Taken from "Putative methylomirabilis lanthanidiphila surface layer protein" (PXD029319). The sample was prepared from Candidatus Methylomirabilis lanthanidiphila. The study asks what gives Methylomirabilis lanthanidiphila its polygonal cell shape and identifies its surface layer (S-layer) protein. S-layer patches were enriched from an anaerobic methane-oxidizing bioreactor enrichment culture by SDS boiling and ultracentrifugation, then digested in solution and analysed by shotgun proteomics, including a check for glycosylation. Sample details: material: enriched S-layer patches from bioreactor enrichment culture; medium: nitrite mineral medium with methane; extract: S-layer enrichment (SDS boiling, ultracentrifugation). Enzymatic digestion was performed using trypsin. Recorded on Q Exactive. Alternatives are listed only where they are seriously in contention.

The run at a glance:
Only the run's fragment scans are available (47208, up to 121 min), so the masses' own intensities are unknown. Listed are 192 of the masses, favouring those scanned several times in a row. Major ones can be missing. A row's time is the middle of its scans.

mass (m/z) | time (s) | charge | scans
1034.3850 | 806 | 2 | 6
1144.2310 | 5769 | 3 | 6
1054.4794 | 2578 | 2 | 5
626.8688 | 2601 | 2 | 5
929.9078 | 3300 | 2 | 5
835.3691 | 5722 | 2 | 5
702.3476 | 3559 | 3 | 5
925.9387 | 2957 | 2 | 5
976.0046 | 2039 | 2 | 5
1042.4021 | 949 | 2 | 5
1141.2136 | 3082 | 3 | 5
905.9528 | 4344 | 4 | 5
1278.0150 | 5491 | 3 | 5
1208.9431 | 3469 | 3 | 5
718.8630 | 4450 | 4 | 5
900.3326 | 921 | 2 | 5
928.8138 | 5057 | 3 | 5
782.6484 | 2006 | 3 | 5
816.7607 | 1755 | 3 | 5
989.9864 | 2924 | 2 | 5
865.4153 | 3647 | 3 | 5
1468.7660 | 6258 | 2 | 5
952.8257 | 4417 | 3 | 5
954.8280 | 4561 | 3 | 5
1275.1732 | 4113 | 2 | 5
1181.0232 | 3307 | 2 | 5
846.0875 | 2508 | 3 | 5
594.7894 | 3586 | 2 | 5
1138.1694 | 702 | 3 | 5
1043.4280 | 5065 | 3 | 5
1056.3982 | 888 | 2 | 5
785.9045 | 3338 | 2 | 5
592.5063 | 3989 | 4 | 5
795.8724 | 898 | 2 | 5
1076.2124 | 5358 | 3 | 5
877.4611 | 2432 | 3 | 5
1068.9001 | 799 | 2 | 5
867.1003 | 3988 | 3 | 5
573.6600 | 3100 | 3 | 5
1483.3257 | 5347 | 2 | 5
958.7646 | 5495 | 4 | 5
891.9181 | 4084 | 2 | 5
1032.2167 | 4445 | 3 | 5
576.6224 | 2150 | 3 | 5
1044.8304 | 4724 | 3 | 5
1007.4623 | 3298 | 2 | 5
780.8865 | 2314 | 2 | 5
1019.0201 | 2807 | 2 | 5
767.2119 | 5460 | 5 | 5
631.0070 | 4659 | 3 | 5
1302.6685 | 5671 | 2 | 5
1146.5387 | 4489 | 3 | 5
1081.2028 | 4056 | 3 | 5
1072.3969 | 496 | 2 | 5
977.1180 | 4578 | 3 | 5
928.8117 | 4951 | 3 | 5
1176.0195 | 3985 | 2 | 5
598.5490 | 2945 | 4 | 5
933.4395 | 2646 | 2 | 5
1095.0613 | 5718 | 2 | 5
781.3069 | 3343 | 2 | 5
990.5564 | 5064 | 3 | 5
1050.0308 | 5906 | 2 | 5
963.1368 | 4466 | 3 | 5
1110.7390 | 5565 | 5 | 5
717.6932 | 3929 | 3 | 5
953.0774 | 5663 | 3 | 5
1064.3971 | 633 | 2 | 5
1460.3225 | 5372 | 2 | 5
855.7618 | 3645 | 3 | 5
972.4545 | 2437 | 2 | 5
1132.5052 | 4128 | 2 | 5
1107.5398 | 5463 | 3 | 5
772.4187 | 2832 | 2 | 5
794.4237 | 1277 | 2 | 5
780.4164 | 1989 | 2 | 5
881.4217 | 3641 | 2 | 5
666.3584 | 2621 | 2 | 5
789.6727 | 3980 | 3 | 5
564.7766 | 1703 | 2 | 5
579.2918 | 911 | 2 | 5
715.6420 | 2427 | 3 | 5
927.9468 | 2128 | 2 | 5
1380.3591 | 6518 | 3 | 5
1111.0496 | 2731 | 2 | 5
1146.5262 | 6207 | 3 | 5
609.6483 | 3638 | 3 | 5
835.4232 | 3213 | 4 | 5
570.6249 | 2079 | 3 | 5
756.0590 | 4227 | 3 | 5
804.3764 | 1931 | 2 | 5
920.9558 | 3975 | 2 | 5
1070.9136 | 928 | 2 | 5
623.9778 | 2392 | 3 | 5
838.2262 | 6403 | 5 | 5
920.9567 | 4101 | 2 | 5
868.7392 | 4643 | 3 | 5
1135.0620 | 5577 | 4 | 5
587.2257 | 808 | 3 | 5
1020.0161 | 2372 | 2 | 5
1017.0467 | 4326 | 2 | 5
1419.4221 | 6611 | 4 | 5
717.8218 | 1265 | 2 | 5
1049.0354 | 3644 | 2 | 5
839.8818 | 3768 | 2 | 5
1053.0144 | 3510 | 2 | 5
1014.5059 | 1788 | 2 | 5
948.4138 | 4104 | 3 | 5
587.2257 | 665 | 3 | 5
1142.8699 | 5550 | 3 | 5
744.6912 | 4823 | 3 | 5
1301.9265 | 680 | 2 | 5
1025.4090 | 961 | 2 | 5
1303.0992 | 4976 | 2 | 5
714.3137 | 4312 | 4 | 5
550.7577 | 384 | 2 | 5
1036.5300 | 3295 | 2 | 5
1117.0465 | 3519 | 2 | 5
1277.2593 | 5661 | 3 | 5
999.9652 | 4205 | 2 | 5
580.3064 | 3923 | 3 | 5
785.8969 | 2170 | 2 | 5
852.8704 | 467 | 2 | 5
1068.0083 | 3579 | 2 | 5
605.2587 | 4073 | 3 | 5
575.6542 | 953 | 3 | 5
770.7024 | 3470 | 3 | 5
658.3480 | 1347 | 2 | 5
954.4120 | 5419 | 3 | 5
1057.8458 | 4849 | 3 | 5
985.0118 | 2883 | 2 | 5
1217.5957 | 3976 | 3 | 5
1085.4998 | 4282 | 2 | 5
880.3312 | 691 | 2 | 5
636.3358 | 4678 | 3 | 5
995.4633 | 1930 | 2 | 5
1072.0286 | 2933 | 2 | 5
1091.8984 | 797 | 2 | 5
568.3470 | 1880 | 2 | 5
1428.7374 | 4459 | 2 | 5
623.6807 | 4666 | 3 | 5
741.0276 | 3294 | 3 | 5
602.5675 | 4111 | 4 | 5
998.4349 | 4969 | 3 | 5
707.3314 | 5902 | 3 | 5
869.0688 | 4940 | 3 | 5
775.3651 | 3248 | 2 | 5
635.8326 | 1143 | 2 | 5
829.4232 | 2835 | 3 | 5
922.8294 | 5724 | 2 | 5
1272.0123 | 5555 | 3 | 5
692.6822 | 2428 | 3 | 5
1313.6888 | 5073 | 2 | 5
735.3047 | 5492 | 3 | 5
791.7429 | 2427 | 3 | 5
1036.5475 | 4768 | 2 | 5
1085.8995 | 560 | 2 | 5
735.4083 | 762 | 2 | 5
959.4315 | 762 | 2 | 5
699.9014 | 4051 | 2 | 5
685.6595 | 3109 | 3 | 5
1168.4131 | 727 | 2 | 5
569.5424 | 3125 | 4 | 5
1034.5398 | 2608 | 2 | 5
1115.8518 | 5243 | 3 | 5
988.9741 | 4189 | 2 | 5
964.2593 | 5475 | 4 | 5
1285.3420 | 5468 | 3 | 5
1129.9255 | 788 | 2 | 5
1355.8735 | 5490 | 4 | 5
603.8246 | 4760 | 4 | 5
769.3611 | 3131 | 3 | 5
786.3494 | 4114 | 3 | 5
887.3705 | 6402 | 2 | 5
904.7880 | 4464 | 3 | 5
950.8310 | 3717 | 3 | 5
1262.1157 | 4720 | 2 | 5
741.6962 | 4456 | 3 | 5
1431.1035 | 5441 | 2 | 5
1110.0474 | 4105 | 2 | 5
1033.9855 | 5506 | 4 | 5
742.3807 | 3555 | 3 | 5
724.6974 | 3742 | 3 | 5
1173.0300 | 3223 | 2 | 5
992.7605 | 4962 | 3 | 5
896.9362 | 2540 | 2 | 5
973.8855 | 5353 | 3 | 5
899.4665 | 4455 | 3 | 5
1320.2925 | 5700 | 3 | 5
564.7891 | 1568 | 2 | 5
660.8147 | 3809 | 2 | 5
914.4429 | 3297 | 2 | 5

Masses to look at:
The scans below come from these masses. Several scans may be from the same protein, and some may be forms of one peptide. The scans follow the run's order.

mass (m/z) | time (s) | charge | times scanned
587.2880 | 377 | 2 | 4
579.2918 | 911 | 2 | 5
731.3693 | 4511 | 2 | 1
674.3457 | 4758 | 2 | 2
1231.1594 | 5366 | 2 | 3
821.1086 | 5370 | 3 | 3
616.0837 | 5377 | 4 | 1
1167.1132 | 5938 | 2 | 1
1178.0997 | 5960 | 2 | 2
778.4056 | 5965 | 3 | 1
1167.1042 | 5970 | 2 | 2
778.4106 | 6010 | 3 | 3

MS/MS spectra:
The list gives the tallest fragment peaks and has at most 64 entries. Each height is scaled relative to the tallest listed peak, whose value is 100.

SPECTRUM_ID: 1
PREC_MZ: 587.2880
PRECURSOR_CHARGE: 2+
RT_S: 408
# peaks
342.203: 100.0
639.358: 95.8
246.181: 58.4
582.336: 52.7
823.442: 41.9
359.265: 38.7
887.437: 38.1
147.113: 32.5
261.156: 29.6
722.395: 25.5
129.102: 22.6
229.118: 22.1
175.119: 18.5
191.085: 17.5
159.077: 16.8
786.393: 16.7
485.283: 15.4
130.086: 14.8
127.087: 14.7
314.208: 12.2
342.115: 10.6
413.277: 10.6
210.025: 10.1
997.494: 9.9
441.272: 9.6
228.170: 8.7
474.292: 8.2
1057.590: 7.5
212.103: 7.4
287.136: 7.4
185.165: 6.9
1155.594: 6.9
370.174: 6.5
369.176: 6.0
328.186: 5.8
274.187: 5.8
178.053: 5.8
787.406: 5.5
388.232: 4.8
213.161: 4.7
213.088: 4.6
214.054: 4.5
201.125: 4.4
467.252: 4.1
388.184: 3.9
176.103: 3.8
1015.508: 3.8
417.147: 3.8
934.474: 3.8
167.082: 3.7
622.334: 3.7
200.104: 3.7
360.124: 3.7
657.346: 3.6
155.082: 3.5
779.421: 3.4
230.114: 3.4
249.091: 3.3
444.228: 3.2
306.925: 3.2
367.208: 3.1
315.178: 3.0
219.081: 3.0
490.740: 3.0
Possible sequences:
1. SAQTM[Oxidation]GPPNVR	0.99
From: Uncharacterized protein (MELA_02082, A0A564ZLG0)
Annotated peaks: b2 (159.077) | y1 (175.119) | y2 (274.187) | b3 (287.136) | b4-H2O (370.174) | b4 (388.184) | y3 (388.232) | y8++ (444.228) | y4 (485.283) | y5 (582.336) | y6-NH3 (622.334) | y6 (639.358) | y7-CH4SO (722.395) | y7 (786.393) | y8-CH4SO (823.442) | y8 (887.437) | y9-H2O (997.494) | y9 (1015.508)

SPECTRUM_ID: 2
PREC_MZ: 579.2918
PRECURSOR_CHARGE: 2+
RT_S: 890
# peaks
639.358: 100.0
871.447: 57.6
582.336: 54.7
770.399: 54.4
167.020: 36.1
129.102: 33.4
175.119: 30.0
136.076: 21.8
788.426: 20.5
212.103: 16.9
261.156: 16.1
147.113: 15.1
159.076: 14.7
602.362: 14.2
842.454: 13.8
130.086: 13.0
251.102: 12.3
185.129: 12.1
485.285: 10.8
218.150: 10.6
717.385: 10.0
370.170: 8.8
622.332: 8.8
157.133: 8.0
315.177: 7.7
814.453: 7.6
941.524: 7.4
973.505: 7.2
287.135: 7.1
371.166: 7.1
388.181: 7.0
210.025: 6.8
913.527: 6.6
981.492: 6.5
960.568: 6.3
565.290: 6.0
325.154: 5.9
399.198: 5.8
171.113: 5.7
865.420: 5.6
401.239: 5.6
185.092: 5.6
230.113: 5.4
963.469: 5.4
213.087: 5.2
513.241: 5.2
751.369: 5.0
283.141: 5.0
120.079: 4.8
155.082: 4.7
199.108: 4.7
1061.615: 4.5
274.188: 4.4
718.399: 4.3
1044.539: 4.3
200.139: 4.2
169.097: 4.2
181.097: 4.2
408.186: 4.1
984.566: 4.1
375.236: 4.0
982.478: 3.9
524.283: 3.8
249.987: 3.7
Compared with scan 1, this peptide measures about 15.99 Da lighter. Recurring here: scan 1's b2, b3, b4, y1, y2, y4, y5 and y6. Moved by the same mass: that scan's y7 to 770.399, y8 to 871.447.
Possible sequences:
1. SAQTMGPPNVR	0.99
From: Uncharacterized protein (MELA_02082, A0A564ZLG0)
Annotated peaks: GP internal (155.082) | b2 (159.076) | y1 (175.119) | PN internal (212.103) | QT internal (230.113) | y2 (274.188) | b3 (287.135) | b4-H2O (370.170) | b4 (388.181) | y4 (485.285) | y5 (582.336) | y6-NH3 (622.332) | y6 (639.358) | y7 (770.399) | y8 (871.447) | y9-H2O (981.492) | y9-NH3 (982.478)

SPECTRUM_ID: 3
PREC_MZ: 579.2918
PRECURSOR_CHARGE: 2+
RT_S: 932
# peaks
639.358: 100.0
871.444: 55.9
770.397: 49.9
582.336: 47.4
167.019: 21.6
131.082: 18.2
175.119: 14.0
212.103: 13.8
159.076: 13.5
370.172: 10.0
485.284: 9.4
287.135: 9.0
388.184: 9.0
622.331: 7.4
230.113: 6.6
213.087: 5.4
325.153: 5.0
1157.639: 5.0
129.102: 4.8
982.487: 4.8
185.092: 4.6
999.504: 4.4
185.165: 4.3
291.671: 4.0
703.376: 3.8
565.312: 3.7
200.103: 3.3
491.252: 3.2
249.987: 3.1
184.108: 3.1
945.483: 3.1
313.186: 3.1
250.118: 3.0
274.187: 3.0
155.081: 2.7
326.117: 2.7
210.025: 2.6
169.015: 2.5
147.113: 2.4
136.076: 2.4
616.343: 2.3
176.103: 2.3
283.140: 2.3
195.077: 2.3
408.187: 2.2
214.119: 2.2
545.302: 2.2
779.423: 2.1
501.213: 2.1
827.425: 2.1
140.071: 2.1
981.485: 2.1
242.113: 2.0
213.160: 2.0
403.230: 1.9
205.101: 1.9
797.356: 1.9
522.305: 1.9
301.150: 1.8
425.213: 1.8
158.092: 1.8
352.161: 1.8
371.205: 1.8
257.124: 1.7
Same precursor as scan 2. The peaks in common include scan 2's b4, y1, y2, y4, y5, y6, y7 and y8.
Possible sequences:
1. SAQTMGPPNVR	0.99
From: Uncharacterized protein (MELA_02082, A0A564ZLG0)
Annotated peaks: a2 (131.082) | GP internal (155.081) | y1-NH3 (158.092) | b2 (159.076) | y1 (175.119) | PN-CO internal (184.108) | AQ internal (200.103) | PN internal (212.103) | NV internal (214.119) | QT internal (230.113) | y2 (274.187) | AQT-H2O internal (283.140) | b3 (287.135) | y5++ (291.671) | AQT internal (301.150) | b4-H2O (370.172) | y3-NH3 (371.205) | b4 (388.184) | y4 (485.284) | y9-H2O++ (491.252) | b5-H2O (501.213) | y5-NH3 (565.312) | y5 (582.336) | y6-NH3 (622.331) | y6 (639.358) | y7 (770.397) | y8 (871.444) | y9-H2O (981.485) | y9 (999.504)

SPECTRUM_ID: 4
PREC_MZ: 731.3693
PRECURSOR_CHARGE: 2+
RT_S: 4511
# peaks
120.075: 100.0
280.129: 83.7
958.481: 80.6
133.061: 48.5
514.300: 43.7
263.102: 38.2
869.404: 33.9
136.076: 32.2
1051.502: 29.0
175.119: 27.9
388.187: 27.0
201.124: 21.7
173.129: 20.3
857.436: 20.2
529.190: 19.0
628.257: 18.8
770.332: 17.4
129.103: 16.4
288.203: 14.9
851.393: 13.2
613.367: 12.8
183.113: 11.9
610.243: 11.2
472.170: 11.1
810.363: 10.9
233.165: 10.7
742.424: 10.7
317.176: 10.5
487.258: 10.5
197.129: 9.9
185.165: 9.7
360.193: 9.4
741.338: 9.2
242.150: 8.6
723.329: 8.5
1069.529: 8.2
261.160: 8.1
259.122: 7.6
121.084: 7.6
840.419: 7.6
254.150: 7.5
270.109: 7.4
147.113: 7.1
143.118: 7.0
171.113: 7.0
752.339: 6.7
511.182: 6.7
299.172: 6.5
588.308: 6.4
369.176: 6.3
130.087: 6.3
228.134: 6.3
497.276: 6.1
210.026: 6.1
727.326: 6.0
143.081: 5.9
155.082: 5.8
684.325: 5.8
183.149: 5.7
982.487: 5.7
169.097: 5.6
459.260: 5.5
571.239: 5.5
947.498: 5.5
Possible sequences:
1. AAVGPDSGDVISIFN	0.99
From: Uncharacterized protein (MELA_02082, A0A564ZLG0)
Annotated peaks: y1 (133.061) | b2 (143.081) | AVG internal (228.134) | b3 (242.150) | VGP internal (254.150) | y2-NH3 (263.102) | GPD internal (270.109) | y2 (280.129) | b4 (299.172) | VGPD internal (369.176) | PDSGD internal (472.170) | PDSGDV internal (571.239) | b9 (770.332) | b10-H2O (851.393) | b10 (869.404) | b11 (982.487) | b12-H2O (1051.502) | b12 (1069.529)

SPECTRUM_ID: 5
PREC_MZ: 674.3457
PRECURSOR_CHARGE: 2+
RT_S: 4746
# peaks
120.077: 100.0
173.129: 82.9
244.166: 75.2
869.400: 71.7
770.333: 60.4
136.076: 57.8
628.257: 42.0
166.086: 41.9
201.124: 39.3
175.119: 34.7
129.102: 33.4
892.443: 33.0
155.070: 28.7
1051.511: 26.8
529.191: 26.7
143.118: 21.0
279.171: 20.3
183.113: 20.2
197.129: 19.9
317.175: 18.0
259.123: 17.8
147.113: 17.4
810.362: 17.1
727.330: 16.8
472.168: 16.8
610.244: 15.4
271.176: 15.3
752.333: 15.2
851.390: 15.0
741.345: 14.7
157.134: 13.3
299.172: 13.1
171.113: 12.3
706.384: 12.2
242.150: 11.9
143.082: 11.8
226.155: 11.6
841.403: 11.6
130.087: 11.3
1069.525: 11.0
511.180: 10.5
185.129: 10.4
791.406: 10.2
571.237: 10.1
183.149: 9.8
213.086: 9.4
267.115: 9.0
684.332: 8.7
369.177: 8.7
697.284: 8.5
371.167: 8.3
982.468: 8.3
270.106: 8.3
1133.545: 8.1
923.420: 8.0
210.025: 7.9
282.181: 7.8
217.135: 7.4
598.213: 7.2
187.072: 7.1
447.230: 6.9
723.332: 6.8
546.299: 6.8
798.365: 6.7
Relative to scan 4, this peptide measures about 114.05 Da lighter. The peaks in common include that scan's b2, b3, b4, b9, b10 and b12. Moved by the same mass: scan 4's y2 to 166.086 (y1 here).
Possible sequences:
1. AAVGPDSGDVISIF	0.99
From: Uncharacterized protein (MELA_02082, A0A564ZLG0)
Annotated peaks: b2 (143.082) | y1 (166.086) | b3 (242.150) | a4 (271.176) | y2 (279.171) | b4 (299.172) | VGPD internal (369.177) | PDSGD internal (472.168) | PDSGDV internal (571.237) | b9 (770.333) | a10 (841.403) | b10-H2O (851.390) | b10 (869.400) | b12-H2O (1051.511) | b12 (1069.525)

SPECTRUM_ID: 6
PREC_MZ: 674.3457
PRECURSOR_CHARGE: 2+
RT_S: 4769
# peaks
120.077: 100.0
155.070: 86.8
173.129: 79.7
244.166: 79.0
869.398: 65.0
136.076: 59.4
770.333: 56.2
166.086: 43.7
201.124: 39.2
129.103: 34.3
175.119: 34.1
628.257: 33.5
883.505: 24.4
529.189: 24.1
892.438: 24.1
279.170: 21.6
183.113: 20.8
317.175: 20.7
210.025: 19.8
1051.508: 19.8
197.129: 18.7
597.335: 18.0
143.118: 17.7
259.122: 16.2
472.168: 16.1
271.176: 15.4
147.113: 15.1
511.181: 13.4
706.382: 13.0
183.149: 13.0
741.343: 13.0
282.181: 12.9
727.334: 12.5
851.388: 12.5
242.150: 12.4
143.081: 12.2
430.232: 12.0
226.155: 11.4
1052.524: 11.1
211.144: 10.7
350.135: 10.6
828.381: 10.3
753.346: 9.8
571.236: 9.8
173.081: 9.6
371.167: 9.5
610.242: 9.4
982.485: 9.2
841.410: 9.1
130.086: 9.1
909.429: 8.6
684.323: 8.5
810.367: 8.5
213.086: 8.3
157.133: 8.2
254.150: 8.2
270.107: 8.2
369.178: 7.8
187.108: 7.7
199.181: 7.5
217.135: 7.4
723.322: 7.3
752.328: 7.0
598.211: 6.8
Same precursor as scan 5 and at about the same time. The peaks in common include scan 5's b2, b3, b9, b10, y1 and y2.
Possible sequences:
1. AAVGPDSGDVISIF	0.99
From: Uncharacterized protein (MELA_02082, A0A564ZLG0)
Annotated peaks: b2 (143.081) | y1 (166.086) | b3 (242.150) | y2 (279.170) | b9-H2O (752.328) | b9 (770.333) | a10 (841.410) | b10-H2O (851.388) | b10 (869.398) | b11 (982.485) | b12-H2O (1051.508)

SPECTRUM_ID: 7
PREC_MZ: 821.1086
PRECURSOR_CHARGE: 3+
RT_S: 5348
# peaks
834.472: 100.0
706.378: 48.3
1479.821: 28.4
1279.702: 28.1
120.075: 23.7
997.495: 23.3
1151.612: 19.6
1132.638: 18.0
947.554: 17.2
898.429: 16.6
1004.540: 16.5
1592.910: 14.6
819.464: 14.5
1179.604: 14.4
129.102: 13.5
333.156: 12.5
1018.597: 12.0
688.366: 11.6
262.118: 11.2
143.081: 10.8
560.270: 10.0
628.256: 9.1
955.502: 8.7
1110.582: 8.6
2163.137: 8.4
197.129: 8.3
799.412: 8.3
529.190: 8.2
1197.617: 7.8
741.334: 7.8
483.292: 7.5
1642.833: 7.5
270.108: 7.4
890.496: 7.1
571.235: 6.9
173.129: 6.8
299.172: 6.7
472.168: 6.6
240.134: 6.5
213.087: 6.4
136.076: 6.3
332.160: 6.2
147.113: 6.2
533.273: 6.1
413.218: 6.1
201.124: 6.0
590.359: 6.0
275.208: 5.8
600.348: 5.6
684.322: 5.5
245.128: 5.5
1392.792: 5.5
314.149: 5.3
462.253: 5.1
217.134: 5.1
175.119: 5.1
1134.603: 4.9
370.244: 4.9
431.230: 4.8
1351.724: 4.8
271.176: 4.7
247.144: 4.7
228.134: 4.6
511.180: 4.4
Relative to scan 4, the neutral mass is about 999.58 Da heavier. Recurring here: that scan's b2 and b4. Moved by the same mass: scan 4's y1 to 1132.638 (y10 here), y2 to 1279.702 (y11 here).
Possible sequences:
1. AAVGPDSGDVISIFNALPFSVEKK	0.99
From: Uncharacterized protein (MELA_02082, A0A564ZLG0)
Annotated peaks: y1-H2O (129.102) | b2 (143.081) | y1 (147.113) | IS-CO internal (173.129) | IS internal (201.124) | PD internal (213.087) | PF-CO internal (217.134) | AVG internal (228.134) | PF internal (245.128) | FN internal (262.118) | GPD internal (270.108) | a4 (271.176) | y2 (275.208) | b4 (299.172) | PFS-H2O internal (314.149) | PFS internal (332.160) | FNA internal (333.156) | PFSV internal (431.230) | PDSGD internal (472.168) | PFSVE internal (560.270) | PDSGDV internal (571.235) | PFSVEK internal (688.366) | y7 (834.472) | y8 (947.554) | y9 (1018.597) | y21++ (1110.582) | y10 (1132.638) | y22-NH3++ (1151.612) | y11 (1279.702) | y12 (1392.792) | y13 (1479.821) | y14 (1592.910) | y20 (2163.137)

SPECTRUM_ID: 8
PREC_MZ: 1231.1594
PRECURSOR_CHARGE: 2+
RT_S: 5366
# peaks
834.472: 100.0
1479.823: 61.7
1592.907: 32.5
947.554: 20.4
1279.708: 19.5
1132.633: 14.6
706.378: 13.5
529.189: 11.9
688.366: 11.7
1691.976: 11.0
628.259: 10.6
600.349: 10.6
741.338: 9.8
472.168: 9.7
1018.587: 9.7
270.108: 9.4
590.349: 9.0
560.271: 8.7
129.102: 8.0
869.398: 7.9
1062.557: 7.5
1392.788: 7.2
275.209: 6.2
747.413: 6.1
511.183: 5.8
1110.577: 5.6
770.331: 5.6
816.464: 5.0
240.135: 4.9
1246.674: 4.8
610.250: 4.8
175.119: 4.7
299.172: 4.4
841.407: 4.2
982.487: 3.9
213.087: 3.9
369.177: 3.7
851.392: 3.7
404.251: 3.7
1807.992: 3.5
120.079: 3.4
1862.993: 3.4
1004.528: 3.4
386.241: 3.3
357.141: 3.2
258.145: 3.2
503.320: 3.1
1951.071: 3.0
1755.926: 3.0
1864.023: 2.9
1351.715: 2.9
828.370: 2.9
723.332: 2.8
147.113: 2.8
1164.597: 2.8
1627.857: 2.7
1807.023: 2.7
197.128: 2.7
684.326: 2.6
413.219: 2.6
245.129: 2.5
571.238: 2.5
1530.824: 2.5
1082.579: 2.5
The same neutral mass as scan 7, at another charge and at about the same time. Recurring here: that scan's y8, y9, y10, y11, y12, y13, y14 and y21++.
Possible sequences:
1. AAVGPDSGDVISIFNALPFSVEKK	0.99
From: Uncharacterized protein (MELA_02082, A0A564ZLG0)
Annotated peaks: imm. F (120.079) | y1-H2O (129.102) | y1 (147.113) | PD internal (213.087) | EK-H2O internal (240.135) | PF internal (245.129) | EK internal (258.145) | GPD internal (270.108) | y2 (275.209) | b4 (299.172) | GPDS internal (357.141) | VGPD internal (369.177) | y3-H2O (386.241) | y3 (404.251) | PDSGD internal (472.168) | y4 (503.320) | PFSVE internal (560.271) | PDSGDV internal (571.238) | y5 (590.349) | PFSVEK internal (688.366) | b9 (770.331) | y7-H2O (816.464) | y7 (834.472) | a10 (841.407) | b10-H2O (851.392) | b10 (869.398) | y8 (947.554) | b11 (982.487) | y9 (1018.587) | y21++ (1110.577) | y10 (1132.633) | b13-H2O (1164.597) | y11 (1279.708) | y12 (1392.788) | y13 (1479.823) | y14 (1592.907) | b17 (1627.857) | y15 (1691.976) | y16 (1807.023) | y17 (1864.023) | y18 (1951.071)

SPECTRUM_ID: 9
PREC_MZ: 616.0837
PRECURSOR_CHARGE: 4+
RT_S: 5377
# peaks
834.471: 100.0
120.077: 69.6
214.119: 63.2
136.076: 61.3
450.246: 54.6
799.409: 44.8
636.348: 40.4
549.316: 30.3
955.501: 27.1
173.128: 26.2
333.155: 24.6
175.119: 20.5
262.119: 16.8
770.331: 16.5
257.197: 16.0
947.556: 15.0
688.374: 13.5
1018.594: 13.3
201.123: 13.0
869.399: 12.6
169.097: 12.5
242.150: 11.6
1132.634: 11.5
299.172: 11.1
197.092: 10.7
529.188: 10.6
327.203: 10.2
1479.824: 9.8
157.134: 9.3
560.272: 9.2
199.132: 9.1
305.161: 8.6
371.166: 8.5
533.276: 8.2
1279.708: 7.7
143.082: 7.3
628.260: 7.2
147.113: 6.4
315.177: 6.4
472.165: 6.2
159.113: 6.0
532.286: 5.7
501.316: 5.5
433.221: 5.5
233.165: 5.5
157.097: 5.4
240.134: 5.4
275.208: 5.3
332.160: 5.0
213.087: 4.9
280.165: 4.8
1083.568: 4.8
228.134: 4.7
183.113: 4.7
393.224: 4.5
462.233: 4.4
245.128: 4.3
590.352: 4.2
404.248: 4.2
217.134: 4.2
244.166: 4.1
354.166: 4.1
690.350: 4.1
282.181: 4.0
Same neutral mass as scan 8, in a different charge state and at about the same time. The peaks in common include that scan's y3, y5, y7, y8, y9, y10, y11 and y13.
Possible sequences:
1. AAVGPDSGDVISIFNALPFSVEKK	0.99
From: Uncharacterized protein (MELA_02082, A0A564ZLG0)
Annotated peaks: b2 (143.082) | y1 (147.113) | AVG internal (228.134) | b3 (242.150) | y2-H2O (257.197) | y2 (275.208) | ALP internal (282.181) | b4 (299.172) | PFS internal (332.160) | FNA internal (333.155) | y3 (404.248) | SIFN internal (462.233) | PDSGD internal (472.165) | PFSVE internal (560.272) | y5 (590.352) | b9 (770.331) | y7 (834.471) | b10 (869.399) | y8 (947.556) | y9 (1018.594) | y10 (1132.634) | y11 (1279.708) | y13 (1479.824)

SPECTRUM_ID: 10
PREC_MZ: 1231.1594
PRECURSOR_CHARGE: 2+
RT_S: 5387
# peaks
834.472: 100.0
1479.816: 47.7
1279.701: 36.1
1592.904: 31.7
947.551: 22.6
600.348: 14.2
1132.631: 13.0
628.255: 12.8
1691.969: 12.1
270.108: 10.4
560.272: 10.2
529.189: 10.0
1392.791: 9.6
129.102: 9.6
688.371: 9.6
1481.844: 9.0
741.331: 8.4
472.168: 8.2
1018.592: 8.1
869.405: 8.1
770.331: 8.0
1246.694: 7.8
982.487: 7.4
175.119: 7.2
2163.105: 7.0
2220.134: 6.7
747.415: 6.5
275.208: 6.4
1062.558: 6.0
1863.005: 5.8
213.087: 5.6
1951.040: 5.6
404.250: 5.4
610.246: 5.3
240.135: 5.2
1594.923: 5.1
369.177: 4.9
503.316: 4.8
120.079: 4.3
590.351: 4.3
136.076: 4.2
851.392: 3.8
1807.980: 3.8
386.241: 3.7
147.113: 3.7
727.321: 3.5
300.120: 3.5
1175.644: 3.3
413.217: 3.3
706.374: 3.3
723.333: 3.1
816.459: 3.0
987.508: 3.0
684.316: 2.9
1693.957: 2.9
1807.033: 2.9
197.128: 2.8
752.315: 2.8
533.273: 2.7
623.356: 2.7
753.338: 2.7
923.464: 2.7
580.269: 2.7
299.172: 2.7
The same precursor as scan 8 and at about the same time. Recurring here: that scan's y9, y10, y11, y12, y13, y14, y15 and y18.
Possible sequences:
1. AAVGPDSGDVISIFNALPFSVEKK	0.99
From: Uncharacterized protein (MELA_02082, A0A564ZLG0)
Annotated peaks: imm. F (120.079) | y1-H2O (129.102) | y1 (147.113) | PD internal (213.087) | GPD internal (270.108) | y2 (275.208) | b4 (299.172) | PDS internal (300.120) | VGPD internal (369.177) | y3-H2O (386.241) | y3 (404.250) | PDSGD internal (472.168) | y4 (503.316) | PFSVE internal (560.272) | b7-H2O (580.269) | y5 (590.351) | y12-NH3++ (688.371) | b9-H2O (752.315) | b9 (770.331) | y7-H2O (816.459) | y7 (834.472) | b10-H2O (851.392) | b10 (869.405) | y8 (947.551) | b11 (982.487) | y9 (1018.592) | y10 (1132.631) | y11 (1279.701) | y12 (1392.791) | y13 (1479.816) | y14 (1592.904) | y15 (1691.969) | y18 (1951.040) | y20 (2163.105) | y21 (2220.134)

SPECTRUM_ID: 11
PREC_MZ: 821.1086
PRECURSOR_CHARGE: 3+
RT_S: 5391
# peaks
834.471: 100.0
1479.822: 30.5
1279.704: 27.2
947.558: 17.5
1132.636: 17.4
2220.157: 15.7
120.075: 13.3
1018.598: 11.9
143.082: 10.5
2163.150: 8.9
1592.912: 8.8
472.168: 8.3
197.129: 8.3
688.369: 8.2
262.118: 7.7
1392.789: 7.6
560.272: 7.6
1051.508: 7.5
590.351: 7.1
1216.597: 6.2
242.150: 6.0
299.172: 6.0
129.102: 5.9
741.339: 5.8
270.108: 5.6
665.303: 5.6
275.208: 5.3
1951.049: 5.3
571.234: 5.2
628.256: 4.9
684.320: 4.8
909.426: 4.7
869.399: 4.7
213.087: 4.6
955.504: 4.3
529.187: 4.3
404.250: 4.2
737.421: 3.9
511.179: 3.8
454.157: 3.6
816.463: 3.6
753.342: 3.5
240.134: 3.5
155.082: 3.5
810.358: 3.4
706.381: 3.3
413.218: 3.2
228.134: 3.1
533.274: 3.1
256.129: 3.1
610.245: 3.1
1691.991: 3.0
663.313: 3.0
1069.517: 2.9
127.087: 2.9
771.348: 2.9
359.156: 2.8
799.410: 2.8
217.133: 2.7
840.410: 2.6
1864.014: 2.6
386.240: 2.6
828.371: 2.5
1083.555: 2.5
The same precursor as scan 7. Recurring here: that scan's y8, y9, y10, y11, y12, y13, y14 and y20.
Possible sequences:
1. AAVGPDSGDVISIFNALPFSVEKK	0.99
From: Uncharacterized protein (MELA_02082, A0A564ZLG0)
Annotated peaks: GP-CO internal (127.087) | y1-H2O (129.102) | b2 (143.082) | GP internal (155.082) | PD internal (213.087) | AVG internal (228.134) | b3 (242.150) | FN internal (262.118) | GPD internal (270.108) | y2 (275.208) | b4 (299.172) | SGDV internal (359.156) | y3-H2O (386.240) | y3 (404.250) | PDSGD internal (472.168) | PFSVE internal (560.272) | PDSGDV internal (571.234) | y5 (590.351) | PFSVEK internal (688.369) | y6 (737.421) | y7-H2O (816.463) | y7 (834.471) | b10 (869.399) | y8 (947.558) | y9 (1018.598) | b12-H2O (1051.508) | b12 (1069.517) | y10 (1132.636) | y11 (1279.704) | y12 (1392.789) | y13 (1479.822) | y14 (1592.912) | y17 (1864.014) | y18 (1951.049) | y20 (2163.150) | y21 (2220.157)

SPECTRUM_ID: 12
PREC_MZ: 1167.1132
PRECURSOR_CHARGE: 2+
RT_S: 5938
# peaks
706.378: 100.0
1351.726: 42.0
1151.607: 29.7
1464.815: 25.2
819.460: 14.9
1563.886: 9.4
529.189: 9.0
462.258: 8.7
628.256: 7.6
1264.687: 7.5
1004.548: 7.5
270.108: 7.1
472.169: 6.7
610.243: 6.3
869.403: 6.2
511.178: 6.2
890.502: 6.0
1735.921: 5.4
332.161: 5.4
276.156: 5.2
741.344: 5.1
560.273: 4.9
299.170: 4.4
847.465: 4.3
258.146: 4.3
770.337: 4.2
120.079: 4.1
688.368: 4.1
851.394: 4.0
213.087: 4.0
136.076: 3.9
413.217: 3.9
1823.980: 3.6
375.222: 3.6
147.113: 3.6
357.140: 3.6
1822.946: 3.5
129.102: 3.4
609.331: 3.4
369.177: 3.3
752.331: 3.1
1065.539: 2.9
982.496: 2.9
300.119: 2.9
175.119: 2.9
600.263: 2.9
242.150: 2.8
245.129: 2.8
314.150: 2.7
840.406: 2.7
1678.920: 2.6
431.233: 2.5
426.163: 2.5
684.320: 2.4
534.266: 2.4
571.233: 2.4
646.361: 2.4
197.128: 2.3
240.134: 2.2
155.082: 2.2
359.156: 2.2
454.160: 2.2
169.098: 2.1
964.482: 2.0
Relative to scan 7, the neutral mass is about 128.09 Da lighter. Recurring here: scan 7's b4 and y1. Shifted by that mass: scan 7's y7 to 706.378 (y6 here), y8 to 819.460 (y7 here), y9 to 890.502 (y8 here), y10 to 1004.548 (y9 here), y11 to 1151.607 (y10 here).
Possible sequences:
1. AAVGPDSGDVISIFNALPFSVEK	0.99
From: Uncharacterized protein (MELA_02082, A0A564ZLG0)
Annotated peaks: imm. F (120.079) | y1-H2O (129.102) | y1 (147.113) | GP internal (155.082) | PD internal (213.087) | b3 (242.150) | PF internal (245.129) | y2-H2O (258.146) | GPD internal (270.108) | y2 (276.156) | b4 (299.170) | PDS internal (300.119) | PFS-H2O internal (314.150) | PFS internal (332.161) | GPDS internal (357.140) | SGDV internal (359.156) | VGPD internal (369.177) | y3 (375.222) | PFSV internal (431.233) | y4 (462.258) | PDSGD internal (472.169) | PFSVE internal (560.273) | PDSGDV internal (571.233) | y5 (609.331) | y6-H2O (688.368) | y6 (706.378) | b9-H2O (752.331) | b9 (770.337) | y7 (819.460) | b10-H2O (851.394) | b10 (869.403) | y8 (890.502) | b11-H2O (964.482) | b11 (982.496) | y9 (1004.548) | y10 (1151.607) | y11 (1264.687) | y12 (1351.726) | y13 (1464.815) | y14 (1563.886) | y15 (1678.920) | y16 (1735.921) | y17 (1822.946)

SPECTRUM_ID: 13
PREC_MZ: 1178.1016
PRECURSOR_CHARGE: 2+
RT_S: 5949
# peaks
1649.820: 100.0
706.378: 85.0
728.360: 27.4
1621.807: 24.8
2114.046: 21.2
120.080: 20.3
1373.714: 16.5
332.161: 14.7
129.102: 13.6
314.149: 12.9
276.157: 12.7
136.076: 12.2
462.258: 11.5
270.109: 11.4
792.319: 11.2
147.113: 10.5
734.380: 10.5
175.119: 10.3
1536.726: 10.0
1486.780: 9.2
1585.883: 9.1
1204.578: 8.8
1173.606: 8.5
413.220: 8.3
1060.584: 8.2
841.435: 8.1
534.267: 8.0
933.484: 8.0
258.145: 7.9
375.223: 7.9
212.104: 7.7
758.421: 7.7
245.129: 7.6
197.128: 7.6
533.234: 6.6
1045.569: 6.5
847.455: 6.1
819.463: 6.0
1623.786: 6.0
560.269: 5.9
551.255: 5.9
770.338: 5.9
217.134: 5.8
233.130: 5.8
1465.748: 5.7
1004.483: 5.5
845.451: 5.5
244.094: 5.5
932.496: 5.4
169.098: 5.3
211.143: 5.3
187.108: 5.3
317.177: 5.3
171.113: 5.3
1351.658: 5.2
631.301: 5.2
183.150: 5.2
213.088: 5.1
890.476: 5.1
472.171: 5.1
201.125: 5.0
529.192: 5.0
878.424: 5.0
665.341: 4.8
Relative to scan 12, this peptide measures about 21.98 Da heavier. Recurring here: scan 12's y1, y2, y3, y4, y6 and y7. Moved by the same mass: that scan's b9 to 792.319, b11 to 1004.483.
Possible sequences:
1. AAVGPDSGDVISIFNALPFSVEK, carrying a sodium ion in place of a proton (+21.982 Da) at an undetermined site	0.90
From: Uncharacterized protein (MELA_02082, A0A564ZLG0)
Annotated peaks: imm. F (120.080) | y1-H2O (129.102) | y1 (147.113) | SV-H2O internal (169.098) | AV internal (171.113) | LP-CO internal (183.150) | SV internal (187.108) | IS internal (201.125) | LP internal (211.143) | PF-CO internal (217.134) | PF internal (245.129) | y2-H2O (258.145) | y2 (276.157) | PFS-H2O internal (314.149) | PFS internal (332.161) | y3 (375.223) | y4 (462.258) | b6 (533.234) | PFSVE internal (560.269) | y6 (706.378) | b9 (792.319) | y7 (819.463) | b11 (1004.483) | b13 (1204.578) | b14 (1351.658) | b16 (1536.726) | b17 (1649.820) | y20 (2114.046)

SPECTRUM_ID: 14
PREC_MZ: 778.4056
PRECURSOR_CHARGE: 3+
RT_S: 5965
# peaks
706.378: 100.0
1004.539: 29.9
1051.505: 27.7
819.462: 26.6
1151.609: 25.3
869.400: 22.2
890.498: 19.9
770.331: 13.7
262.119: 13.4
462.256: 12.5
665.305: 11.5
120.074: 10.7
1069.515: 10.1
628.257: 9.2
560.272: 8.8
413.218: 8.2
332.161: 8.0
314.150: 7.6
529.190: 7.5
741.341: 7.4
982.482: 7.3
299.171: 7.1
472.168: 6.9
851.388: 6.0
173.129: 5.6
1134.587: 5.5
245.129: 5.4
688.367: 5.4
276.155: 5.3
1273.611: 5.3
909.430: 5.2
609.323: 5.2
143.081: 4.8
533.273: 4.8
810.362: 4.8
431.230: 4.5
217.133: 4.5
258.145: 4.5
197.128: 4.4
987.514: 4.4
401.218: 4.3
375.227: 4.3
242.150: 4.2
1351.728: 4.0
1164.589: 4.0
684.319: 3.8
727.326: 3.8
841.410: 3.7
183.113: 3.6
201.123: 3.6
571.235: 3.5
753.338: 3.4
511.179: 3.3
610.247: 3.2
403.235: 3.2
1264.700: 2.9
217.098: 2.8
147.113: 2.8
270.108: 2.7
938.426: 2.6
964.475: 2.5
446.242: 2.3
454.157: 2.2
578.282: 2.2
Same neutral mass as scan 12, in a different charge state and at about the same time. Recurring here: scan 12's y5, y6, y7, y8, y9, y10, y11 and y12.
Possible sequences:
1. AAVGPDSGDVISIFNALPFSVEK	0.99
From: Uncharacterized protein (MELA_02082, A0A564ZLG0)
Annotated peaks: b2 (143.081) | y1 (147.113) | IS-CO internal (173.129) | IS-H2O internal (183.113) | IS internal (201.123) | PF-CO internal (217.133) | b3 (242.150) | PF internal (245.129) | y2-H2O (258.145) | FN internal (262.119) | GPD internal (270.108) | y2 (276.155) | b4 (299.171) | PFS-H2O internal (314.150) | PFS internal (332.161) | y3 (375.227) | PFSV internal (431.230) | IFNA internal (446.242) | y4 (462.256) | PDSGD internal (472.168) | PFSVE internal (560.272) | PDSGDV internal (571.235) | y5 (609.323) | y6-H2O (688.367) | y6 (706.378) | b9 (770.331) | y7 (819.462) | a10 (841.410) | b10-H2O (851.388) | b10 (869.400) | y8 (890.498) | b11-H2O (964.475) | b11 (982.482) | y9-NH3 (987.514) | y9 (1004.539) | b12-H2O (1051.505) | b12 (1069.515) | y10-NH3 (1134.587) | y10 (1151.609) | b13-H2O (1164.589) | y11 (1264.700) | y12 (1351.728)

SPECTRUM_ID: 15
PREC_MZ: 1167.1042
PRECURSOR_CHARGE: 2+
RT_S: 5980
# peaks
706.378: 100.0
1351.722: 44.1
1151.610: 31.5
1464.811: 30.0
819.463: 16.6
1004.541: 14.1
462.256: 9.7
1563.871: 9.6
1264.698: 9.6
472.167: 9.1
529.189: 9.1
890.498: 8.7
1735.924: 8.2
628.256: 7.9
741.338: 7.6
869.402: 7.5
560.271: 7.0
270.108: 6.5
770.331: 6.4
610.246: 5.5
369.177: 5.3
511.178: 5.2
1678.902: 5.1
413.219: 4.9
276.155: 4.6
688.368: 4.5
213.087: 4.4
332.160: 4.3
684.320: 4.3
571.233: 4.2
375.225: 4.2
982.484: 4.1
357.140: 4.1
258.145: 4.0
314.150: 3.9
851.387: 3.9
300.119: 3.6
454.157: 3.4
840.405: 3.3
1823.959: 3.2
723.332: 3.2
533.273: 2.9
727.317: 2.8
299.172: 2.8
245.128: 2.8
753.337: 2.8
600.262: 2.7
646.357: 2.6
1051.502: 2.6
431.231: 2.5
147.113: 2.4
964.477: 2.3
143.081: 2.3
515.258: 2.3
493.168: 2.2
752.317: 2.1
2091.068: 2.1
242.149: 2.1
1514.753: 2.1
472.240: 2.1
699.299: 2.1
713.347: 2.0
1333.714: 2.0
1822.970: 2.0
The same neutral mass as scan 14, at another charge and at about the same time. The peaks in common include scan 14's y4, y6, y7, y8, y9, y10, y11 and y12.
Possible sequences:
1. AAVGPDSGDVISIFNALPFSVEK	0.99
From: Uncharacterized protein (MELA_02082, A0A564ZLG0)
Annotated peaks: b2 (143.081) | y1 (147.113) | PD internal (213.087) | b3 (242.149) | PF internal (245.128) | y2-H2O (258.145) | GPD internal (270.108) | y2 (276.155) | b4 (299.172) | PDS internal (300.119) | PFS-H2O internal (314.150) | PFS internal (332.160) | GPDS internal (357.140) | VGPD internal (369.177) | y3 (375.225) | PFSV internal (431.231) | y4 (462.256) | PDSGD internal (472.167) | PFSVE internal (560.271) | PDSGDV internal (571.233) | y6-H2O (688.368) | y6 (706.378) | b9-H2O (752.317) | b9 (770.331) | y7 (819.463) | b10-H2O (851.387) | b10 (869.402) | y8 (890.498) | b11-H2O (964.477) | b11 (982.484) | y9 (1004.541) | b12-H2O (1051.502) | y10 (1151.610) | y11 (1264.698) | y12-H2O (1333.714) | y12 (1351.722) | y13 (1464.811) | b16 (1514.753) | y14 (1563.871) | y15 (1678.902) | y16 (1735.924) | y17 (1822.970) | y17 13C (1823.959)

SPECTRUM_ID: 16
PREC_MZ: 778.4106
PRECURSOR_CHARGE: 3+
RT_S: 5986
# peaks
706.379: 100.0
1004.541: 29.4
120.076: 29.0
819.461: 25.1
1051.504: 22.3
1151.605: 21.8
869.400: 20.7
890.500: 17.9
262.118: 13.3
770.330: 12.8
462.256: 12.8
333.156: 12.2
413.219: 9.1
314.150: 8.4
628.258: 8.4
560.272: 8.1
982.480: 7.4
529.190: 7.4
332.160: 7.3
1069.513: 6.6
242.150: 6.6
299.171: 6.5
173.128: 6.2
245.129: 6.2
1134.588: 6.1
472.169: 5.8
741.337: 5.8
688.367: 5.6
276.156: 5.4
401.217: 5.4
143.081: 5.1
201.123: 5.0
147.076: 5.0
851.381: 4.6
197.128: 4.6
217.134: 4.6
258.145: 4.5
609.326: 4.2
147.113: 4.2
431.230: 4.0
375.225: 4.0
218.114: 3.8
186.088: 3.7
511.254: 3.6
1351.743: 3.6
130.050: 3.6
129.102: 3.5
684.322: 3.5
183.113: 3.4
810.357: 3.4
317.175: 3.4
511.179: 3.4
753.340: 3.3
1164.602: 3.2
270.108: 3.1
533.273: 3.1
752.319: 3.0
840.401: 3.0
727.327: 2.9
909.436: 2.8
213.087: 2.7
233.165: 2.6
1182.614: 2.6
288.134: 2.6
Same neutral mass as scan 12, at another charge. Shared peaks include that scan's y4, y5, y6, y7, y8, y9, y10 and y12.
Possible sequences:
1. AAVGPDSGDVISIFNALPFSVEK	0.99
From: Uncharacterized protein (MELA_02082, A0A564ZLG0)
Annotated peaks: y1-H2O (129.102) | b2 (143.081) | y1 (147.113) | IS-CO internal (173.128) | IS-H2O internal (183.113) | NA internal (186.088) | IS internal (201.123) | PD internal (213.087) | PF-CO internal (217.134) | b3 (242.150) | PF internal (245.129) | y2-H2O (258.145) | FN internal (262.118) | GPD internal (270.108) | y2 (276.156) | b4 (299.171) | PFS-H2O internal (314.150) | PFS internal (332.160) | FNA internal (333.156) | y3 (375.225) | PFSV internal (431.230) | y4 (462.256) | PDSGD internal (472.169) | b6 (511.254) | PFSVE internal (560.272) | y5 (609.326) | y6-H2O (688.367) | y6 (706.379) | b9-H2O (752.319) | b9 (770.330) | y7 (819.461) | b10-H2O (851.381) | b10 (869.400) | y8 (890.500) | b11 (982.480) | y9 (1004.541) | b12-H2O (1051.504) | b12 (1069.513) | y10-NH3 (1134.588) | y10 (1151.605) | b13-H2O (1164.602) | b13 (1182.614) | y12 (1351.743)

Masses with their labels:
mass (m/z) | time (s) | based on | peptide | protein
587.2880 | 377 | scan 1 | SAQTM[Oxidation]GPPNVR | Uncharacterized protein (A0A564ZLG0)
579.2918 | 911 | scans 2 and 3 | SAQTMGPPNVR | Uncharacterized protein (A0A564ZLG0)
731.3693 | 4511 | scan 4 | AAVGPDSGDVISIFN | Uncharacterized protein (A0A564ZLG0)
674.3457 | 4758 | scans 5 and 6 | AAVGPDSGDVISIF | Uncharacterized protein (A0A564ZLG0)
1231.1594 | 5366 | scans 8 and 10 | AAVGPDSGDVISIFNALPFSVEKK | Uncharacterized protein (A0A564ZLG0)
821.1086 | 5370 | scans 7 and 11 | AAVGPDSGDVISIFNALPFSVEKK | Uncharacterized protein (A0A564ZLG0)
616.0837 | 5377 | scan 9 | AAVGPDSGDVISIFNALPFSVEKK | Uncharacterized protein (A0A564ZLG0)
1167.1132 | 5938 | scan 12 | AAVGPDSGDVISIFNALPFSVEK | Uncharacterized protein (A0A564ZLG0)
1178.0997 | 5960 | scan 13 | AAVGPDSGDVISIFNALPFSVEK with a sodium ion in place of a proton (+21.982 Da) (unlocalised) | Uncharacterized protein (A0A564ZLG0)
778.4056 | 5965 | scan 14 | AAVGPDSGDVISIFNALPFSVEK | Uncharacterized protein (A0A564ZLG0)
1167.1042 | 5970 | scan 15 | AAVGPDSGDVISIFNALPFSVEK | Uncharacterized protein (A0A564ZLG0)
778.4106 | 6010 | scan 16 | AAVGPDSGDVISIFNALPFSVEK | Uncharacterized protein (A0A564ZLG0)

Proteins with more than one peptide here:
- Scans 1, 2, 3, 4, 5, 6, 7, 8, 9, 10, 11, 12, 13, 14, 15 and 16: 5 peptides of Uncharacterized protein (MELA_02082, A0A564ZLG0). These scans cover residues 480-490 and 496-519 of its 534 residues.